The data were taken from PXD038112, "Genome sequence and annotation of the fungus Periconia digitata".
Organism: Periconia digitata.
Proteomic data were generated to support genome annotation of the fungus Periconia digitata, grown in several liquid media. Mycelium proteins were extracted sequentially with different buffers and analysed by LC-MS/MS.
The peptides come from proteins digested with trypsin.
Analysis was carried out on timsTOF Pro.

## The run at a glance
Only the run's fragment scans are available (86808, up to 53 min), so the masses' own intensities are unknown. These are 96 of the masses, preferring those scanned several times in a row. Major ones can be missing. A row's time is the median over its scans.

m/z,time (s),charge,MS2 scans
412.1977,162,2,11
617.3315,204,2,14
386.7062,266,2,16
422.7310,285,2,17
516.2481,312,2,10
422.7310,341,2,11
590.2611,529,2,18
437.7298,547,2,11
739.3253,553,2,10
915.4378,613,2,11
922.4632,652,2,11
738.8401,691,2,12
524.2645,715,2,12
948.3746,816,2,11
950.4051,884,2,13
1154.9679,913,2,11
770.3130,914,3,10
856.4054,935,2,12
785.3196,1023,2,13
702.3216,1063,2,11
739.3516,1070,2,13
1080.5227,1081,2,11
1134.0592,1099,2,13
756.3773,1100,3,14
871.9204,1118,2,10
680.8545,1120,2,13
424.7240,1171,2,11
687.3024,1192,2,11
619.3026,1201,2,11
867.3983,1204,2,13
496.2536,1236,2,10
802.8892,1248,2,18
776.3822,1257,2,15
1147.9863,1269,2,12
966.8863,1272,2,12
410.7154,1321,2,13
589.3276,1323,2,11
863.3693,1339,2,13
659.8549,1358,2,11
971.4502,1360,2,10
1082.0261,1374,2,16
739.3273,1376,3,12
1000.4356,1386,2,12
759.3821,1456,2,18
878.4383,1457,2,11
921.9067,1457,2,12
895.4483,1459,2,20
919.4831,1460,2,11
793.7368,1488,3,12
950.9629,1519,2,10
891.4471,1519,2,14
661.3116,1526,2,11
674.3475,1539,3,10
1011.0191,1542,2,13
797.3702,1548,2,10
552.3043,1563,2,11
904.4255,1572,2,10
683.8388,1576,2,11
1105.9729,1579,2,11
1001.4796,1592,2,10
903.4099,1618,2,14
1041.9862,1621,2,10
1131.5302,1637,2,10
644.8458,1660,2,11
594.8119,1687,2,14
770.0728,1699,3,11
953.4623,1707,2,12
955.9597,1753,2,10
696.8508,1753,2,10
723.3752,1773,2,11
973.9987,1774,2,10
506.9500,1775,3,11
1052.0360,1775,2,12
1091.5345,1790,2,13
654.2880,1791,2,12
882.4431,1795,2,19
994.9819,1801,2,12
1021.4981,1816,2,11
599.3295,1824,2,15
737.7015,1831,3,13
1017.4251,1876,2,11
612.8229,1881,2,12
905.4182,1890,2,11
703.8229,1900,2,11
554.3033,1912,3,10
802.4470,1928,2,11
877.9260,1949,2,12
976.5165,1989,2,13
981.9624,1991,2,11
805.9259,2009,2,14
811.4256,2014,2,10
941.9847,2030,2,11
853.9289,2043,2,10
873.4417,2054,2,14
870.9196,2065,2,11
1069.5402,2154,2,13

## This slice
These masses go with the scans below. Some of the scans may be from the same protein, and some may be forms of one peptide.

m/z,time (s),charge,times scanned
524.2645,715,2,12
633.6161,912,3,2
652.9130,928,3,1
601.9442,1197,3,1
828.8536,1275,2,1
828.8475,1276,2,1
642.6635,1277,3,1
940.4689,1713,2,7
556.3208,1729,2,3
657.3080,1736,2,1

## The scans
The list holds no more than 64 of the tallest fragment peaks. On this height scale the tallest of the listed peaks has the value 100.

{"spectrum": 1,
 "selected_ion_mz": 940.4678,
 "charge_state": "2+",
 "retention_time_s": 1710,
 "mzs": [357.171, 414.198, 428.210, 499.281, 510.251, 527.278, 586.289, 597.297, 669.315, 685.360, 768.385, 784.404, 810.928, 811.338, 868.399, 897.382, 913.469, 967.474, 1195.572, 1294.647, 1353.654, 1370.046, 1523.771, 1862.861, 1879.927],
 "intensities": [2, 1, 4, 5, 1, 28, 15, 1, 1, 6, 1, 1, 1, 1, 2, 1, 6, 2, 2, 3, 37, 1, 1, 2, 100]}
Best match: LQDAVPDEVEVVPEGQR 0.90
From: Uncharacterized protein (PDIGIT_LOCUS12873, A0A9W4XT57)
Interpreted peaks:
357.171,b3
414.198,int(QDAV)
428.210,b4
499.281,a5
510.251,b5-NH3
527.278,b5
586.289,y5
685.360,y6
868.399,b8
913.469,y8
967.474,b9
1195.572,b11
1294.647,b12
1353.654,y12
1523.771,y14
1879.927,parent

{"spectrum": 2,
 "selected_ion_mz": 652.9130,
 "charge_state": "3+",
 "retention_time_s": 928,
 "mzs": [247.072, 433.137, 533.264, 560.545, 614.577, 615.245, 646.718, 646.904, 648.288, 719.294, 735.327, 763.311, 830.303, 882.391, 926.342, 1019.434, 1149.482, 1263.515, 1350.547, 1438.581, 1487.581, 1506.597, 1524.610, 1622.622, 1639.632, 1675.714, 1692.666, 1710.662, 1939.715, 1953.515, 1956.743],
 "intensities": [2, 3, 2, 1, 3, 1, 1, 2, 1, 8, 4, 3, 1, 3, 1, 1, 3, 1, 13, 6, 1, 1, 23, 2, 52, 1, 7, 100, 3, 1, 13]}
Best match: DMADSSSDEHFSDATEGR 0.99
From: Uncharacterized protein (PDIGIT_LOCUS12873, A0A9W4XT57)
Interpreted peaks:
247.072,b2
433.137,b4
533.264,y5
614.577,y17^3+
648.288,y6
719.294,y13^2+
735.327,y7
882.391,y8
1019.434,y9
1263.515,y11
1350.547,y12
1506.597,y14-H2O
1524.610,y14
1622.622,y15-NH3
1639.632,y15
1692.666,y16-H2O
1710.662,y16
1956.743,parent

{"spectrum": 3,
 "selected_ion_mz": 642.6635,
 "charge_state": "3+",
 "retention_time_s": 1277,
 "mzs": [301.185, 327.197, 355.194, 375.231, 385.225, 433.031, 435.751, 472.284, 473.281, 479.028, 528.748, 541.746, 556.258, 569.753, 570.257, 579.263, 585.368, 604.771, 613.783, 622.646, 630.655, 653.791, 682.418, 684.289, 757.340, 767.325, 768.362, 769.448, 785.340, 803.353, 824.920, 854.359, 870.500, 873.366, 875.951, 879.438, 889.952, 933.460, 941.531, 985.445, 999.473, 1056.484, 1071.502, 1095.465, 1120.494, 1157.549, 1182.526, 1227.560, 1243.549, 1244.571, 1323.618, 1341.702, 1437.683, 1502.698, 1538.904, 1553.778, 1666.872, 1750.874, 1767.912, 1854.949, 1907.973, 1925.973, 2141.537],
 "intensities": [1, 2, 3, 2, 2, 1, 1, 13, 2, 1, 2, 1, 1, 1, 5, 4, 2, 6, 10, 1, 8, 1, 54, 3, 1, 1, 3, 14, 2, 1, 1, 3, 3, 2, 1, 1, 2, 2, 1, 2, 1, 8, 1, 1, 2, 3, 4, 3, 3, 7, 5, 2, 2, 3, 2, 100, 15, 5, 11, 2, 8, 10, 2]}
Best match: ASTLPDRDEATSPIPVTR 0.99
From: Uncharacterized protein (PDIGIT_LOCUS12873, A0A9W4XT57)
Interpreted peaks:
355.194,b4-H2O
375.231,y3
385.225,y7^2+
435.751,y8^2+
472.284,y4
528.748,b10^2+
570.257,b11-H2O^2+
579.263,b11^2+
585.368,y5
613.783,b12-H2O^2+
682.418,y6
684.289,int(PDRDEA)
769.448,y7
824.920,y15-H2O^2+
870.500,y8
875.951,y16-NH3^2+
941.531,y9
985.445,b9
1056.484,b10
1157.549,b11
1227.560,b12-NH3
1244.571,b12
1323.618,b13-H2O
1341.702,y12
1437.683,b14-NH3
1553.778,y14
1666.872,y15
1750.874,y16-NH3
1767.912,y16
1854.949,y17
1925.973,parent

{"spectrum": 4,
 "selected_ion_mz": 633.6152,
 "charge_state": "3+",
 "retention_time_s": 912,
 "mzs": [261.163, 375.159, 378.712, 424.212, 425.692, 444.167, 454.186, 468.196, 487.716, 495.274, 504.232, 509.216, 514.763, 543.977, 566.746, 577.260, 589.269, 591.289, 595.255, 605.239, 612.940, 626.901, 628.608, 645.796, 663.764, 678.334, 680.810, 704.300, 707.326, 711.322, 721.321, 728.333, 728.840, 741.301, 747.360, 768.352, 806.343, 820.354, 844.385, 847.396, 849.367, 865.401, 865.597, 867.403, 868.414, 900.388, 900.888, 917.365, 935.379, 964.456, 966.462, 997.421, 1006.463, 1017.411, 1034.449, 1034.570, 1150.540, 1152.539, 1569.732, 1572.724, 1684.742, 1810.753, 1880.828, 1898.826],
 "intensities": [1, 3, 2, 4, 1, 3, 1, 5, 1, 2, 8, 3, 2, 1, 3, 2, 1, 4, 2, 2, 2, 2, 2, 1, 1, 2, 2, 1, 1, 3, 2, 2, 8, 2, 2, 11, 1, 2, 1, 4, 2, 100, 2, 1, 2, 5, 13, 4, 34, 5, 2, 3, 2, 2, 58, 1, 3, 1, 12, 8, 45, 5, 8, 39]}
Best match: VDDNPAHGEVPGTDAYNK 0.99
From: Uncharacterized protein (PDIGIT_LOCUS12873, A0A9W4XT57)
Interpreted peaks:
375.159,b7^2+
424.212,y3
444.167,b4
468.196,b9^2+
509.216,b10-NH3^2+
711.322,y6
728.333,y14^2+
768.352,y7
806.343,b8
847.396,y8-H2O
865.401,y8
900.388,y17^2+
917.365,b9-H2O
935.379,b9
964.456,y9
1017.411,b10-NH3
1034.449,b10
1150.540,y11
1569.732,y15
1684.742,y16
1898.826,parent

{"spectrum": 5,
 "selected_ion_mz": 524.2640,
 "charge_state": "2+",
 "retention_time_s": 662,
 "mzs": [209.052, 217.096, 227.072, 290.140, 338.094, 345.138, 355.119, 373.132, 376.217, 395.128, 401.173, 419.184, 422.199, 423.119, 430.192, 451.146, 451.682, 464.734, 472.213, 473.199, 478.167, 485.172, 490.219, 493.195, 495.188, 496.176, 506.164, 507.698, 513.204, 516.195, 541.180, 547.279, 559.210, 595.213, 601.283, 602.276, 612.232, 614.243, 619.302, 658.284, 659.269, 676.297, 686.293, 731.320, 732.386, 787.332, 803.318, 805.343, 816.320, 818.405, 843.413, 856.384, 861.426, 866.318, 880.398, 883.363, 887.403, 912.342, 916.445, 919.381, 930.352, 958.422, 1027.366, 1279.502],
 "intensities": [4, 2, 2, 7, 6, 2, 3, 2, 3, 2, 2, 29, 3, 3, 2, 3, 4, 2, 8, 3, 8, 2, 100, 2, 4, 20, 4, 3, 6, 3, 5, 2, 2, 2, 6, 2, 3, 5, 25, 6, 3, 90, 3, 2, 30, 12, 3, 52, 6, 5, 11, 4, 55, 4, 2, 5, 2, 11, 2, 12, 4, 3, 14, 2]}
Best match: SVELQDAGTK 0.90
From: Uncharacterized protein (PDIGIT_LOCUS12873, A0A9W4XT57)
Interpreted peaks:
345.138,int(DAGT)
376.217,y4
601.283,y6-H2O
602.276,y6-NH3
619.302,y6
732.386,y7
843.413,y8-H2O
861.426,y8

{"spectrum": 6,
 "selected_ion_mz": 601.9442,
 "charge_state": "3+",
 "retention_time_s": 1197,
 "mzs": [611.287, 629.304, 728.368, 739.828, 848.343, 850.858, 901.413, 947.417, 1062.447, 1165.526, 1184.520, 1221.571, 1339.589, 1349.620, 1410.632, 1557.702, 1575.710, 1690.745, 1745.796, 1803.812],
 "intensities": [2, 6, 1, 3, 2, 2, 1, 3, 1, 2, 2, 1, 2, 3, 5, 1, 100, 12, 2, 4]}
Best match: IDPEQPSHGDVPGTHAF 0.90
From: Uncharacterized protein (PDIGIT_LOCUS12873, A0A9W4XT57)
Interpreted peaks:
611.287,y12^2+
629.304,y6
728.368,y7
739.828,y14^2+
1221.571,y12
1349.620,y13
1557.702,y15-H2O
1575.710,y15
1690.745,y16

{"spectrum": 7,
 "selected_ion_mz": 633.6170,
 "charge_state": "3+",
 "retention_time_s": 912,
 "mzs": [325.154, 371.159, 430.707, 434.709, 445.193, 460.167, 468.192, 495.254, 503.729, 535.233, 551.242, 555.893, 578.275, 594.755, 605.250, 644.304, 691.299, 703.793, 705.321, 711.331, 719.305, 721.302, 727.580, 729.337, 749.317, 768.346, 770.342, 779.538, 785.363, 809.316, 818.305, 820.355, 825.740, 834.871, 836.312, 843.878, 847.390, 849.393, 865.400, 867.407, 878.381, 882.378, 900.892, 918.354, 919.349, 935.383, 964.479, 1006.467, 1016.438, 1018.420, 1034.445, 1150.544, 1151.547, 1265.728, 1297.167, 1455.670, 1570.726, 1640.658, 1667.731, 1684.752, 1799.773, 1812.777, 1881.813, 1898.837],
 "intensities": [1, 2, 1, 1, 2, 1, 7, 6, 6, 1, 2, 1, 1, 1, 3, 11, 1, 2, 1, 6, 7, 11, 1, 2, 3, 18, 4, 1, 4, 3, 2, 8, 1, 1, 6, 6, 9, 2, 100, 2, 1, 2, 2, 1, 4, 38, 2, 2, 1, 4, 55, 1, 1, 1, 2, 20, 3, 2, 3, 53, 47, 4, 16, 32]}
The same precursor as scan 4 and at about the same time. The peaks in common include scan 4's b9, b9^2+, b10, y6, y7, y8, y11 and y16.
Best match: VDDNPAHGEVPGTDAYNK 0.99
From: Uncharacterized protein (PDIGIT_LOCUS12873, A0A9W4XT57)
Interpreted peaks:
468.192,b9^2+
495.254,y4
594.755,b12^2+
605.250,int(PGTDAY)
644.304,y12^2+
711.331,y6
749.317,b7
768.346,y7
785.363,y15^2+
847.390,y8-H2O
865.400,y8
918.354,b9-NH3
935.383,b9
964.479,y9
1016.438,b10-H2O
1034.445,b10
1150.544,y11
1151.547,y11 M+1
1455.670,y14
1667.731,y16-NH3
1684.752,y16
1799.773,y17
1898.837,parent

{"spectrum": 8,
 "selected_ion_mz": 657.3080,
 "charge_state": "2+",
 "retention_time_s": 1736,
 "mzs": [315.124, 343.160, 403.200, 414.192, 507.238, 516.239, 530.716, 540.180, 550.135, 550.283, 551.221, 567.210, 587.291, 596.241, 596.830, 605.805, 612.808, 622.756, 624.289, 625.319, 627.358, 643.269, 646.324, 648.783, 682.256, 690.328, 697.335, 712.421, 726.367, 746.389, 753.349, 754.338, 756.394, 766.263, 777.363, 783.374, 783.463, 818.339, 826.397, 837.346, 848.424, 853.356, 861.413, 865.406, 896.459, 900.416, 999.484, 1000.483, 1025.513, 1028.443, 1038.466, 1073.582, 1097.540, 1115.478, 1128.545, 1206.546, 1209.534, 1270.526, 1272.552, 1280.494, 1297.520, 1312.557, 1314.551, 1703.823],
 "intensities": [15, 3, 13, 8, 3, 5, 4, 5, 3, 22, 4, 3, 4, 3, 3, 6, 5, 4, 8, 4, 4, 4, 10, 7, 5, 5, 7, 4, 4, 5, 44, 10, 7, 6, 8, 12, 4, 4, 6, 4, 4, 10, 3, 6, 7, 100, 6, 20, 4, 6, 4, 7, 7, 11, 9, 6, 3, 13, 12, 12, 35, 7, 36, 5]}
Best match: ANEVFEYWQK 0.99
From: Uncharacterized protein (PDIGIT_LOCUS12873, A0A9W4XT57)
Interpreted peaks:
315.124,b3
343.160,int(NEV)
414.192,b4
648.783,parent-NH3^2+
753.349,y5
853.356,b7
900.416,y6
999.484,y7
1128.545,y8

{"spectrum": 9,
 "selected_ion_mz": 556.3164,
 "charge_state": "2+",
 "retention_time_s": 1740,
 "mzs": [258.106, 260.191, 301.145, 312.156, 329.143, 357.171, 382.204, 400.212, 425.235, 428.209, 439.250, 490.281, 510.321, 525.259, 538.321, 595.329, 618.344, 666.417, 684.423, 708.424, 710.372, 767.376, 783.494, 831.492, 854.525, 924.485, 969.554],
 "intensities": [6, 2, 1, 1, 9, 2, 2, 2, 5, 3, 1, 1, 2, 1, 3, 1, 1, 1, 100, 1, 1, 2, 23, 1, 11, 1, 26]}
Best match: AADAVPDIVLK 0.99
From: Uncharacterized protein (PDIGIT_LOCUS12873, A0A9W4XT57)
Interpreted peaks:
258.106,b3
260.191,y2
329.143,b4
357.171,int(ADAV)
400.212,a5
425.235,int(VPDI)
428.209,b5
525.259,b6
538.321,int(PDIVL)
666.417,y6-H2O
684.423,y6
783.494,y7
854.525,y8
969.554,y9

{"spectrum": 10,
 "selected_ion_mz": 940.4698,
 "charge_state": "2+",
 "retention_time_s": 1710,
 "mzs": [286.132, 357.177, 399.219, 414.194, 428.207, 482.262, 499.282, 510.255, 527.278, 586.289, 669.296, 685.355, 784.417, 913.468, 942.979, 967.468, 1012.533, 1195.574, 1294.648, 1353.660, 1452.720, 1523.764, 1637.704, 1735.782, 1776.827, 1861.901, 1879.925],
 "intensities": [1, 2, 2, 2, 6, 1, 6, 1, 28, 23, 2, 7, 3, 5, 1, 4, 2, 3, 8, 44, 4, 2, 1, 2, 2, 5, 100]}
The same precursor as scan 1 and at about the same time. Shared peaks include that scan's b9, b11, b12, y5, y6, y8, y12 and y14.
Best match: LQDAVPDEVEVVPEGQR 0.99
From: Uncharacterized protein (PDIGIT_LOCUS12873, A0A9W4XT57)
Interpreted peaks:
357.177,b3
414.194,int(QDAV)
428.207,b4
499.282,a5
510.255,b5-NH3
527.278,b5
586.289,y5
685.355,y6
784.417,y7
913.468,y8
967.468,b9
1012.533,y9
1195.574,b11
1294.648,b12
1353.660,y12
1452.720,y13
1523.764,y14
1879.925,parent

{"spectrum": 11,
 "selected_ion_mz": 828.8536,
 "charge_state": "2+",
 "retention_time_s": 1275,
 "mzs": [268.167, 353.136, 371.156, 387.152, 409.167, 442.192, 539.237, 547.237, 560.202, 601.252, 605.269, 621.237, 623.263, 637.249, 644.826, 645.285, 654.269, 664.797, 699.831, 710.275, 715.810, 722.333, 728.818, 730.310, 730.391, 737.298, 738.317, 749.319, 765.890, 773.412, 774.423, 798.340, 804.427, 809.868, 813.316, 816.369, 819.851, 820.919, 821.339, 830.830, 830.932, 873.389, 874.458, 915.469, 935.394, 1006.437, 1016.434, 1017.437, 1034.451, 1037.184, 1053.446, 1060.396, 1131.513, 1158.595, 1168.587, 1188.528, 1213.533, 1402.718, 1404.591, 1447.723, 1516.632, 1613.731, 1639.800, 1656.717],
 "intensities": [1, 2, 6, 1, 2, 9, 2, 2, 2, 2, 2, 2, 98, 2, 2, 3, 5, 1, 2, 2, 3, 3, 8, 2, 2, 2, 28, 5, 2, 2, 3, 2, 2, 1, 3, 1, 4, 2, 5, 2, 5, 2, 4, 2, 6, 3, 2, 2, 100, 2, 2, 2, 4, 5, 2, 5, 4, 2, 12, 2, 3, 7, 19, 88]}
Relative to scan 4, this peptide measures about 242.13 Da lighter. Recurring here: that scan's b9 and b10. Shifted by that mass: that scan's y8 to 623.263 (y6 here), y9 to 722.333 (y7 here).
Best match: VDDNPAHGEVPGTDAY 0.99
From: Uncharacterized protein (PDIGIT_LOCUS12873, A0A9W4XT57)
Interpreted peaks:
371.156,int(PGTD)
442.192,int(PGTDA)
623.263,y6
645.285,b13^2+
722.333,y7
738.317,b15^2+
749.319,b7
819.851,parent-H2O^2+
935.394,b9
1016.434,b10-H2O
1017.437,b10-NH3
1034.451,b10
1131.513,b11
1188.528,b12
1213.533,y12
1404.591,b14
1656.717,parent

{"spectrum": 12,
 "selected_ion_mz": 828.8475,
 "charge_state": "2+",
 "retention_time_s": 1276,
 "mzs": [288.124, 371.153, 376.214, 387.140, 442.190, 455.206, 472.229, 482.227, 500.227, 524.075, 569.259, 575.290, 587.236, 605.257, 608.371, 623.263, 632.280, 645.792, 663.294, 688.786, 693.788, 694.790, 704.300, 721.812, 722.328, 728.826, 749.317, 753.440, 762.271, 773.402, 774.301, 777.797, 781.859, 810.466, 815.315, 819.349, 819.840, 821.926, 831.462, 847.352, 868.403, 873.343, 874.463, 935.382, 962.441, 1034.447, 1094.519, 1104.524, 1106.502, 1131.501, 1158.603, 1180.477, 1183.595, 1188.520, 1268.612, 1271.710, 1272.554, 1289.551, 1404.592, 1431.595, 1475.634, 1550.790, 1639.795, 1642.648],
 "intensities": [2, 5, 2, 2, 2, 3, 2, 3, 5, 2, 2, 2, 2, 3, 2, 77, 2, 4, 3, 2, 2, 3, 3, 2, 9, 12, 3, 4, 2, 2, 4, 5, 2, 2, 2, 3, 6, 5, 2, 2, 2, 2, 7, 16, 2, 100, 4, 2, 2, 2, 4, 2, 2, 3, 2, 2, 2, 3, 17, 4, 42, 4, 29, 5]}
Same precursor as scan 11 and at about the same time. Shared peaks include that scan's b7, b9, b10, b11, b12, b14, y6 and y7.
Best match: VDDNPAHGEVPGTDAY 0.99
From: Uncharacterized protein (PDIGIT_LOCUS12873, A0A9W4XT57)
Interpreted peaks:
371.153,int(PGTD)
442.190,int(PGTDA)
605.257,y6-H2O
623.263,y6
693.788,b14-H2O^2+
721.812,y14^2+
722.328,y7
749.317,b7
935.382,b9
1034.447,b10
1131.501,b11
1188.520,b12
1272.554,b13-NH3
1404.592,b14
1475.634,b15

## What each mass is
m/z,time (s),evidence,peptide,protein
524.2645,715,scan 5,SVELQDAGTK,Uncharacterized protein (A0A9W4XT57)
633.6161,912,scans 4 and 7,VDDNPAHGEVPGTDAYNK,Uncharacterized protein (A0A9W4XT57)
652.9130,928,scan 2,DMADSSSDEHFSDATEGR,Uncharacterized protein (A0A9W4XT57)
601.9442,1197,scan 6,IDPEQPSHGDVPGTHAF,Uncharacterized protein (A0A9W4XT57)
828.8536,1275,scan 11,VDDNPAHGEVPGTDAY,Uncharacterized protein (A0A9W4XT57)
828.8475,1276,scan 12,VDDNPAHGEVPGTDAY,Uncharacterized protein (A0A9W4XT57)
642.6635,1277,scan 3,ASTLPDRDEATSPIPVTR,Uncharacterized protein (A0A9W4XT57)
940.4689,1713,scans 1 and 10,LQDAVPDEVEVVPEGQR,Uncharacterized protein (A0A9W4XT57)
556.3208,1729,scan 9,AADAVPDIVLK,Uncharacterized protein (A0A9W4XT57)
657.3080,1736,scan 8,ANEVFEYWQK,Uncharacterized protein (A0A9W4XT57)

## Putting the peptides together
- Scans 1, 2, 3, 4, 5, 6, 7, 8, 9, 10, 11 and 12: 9 peptides of Uncharacterized protein (PDIGIT_LOCUS12873, A0A9W4XT57). These scans cover residues 11-56, 60-77, 79-95, 153-169, 173-183 and 482-491 of its 518 residues.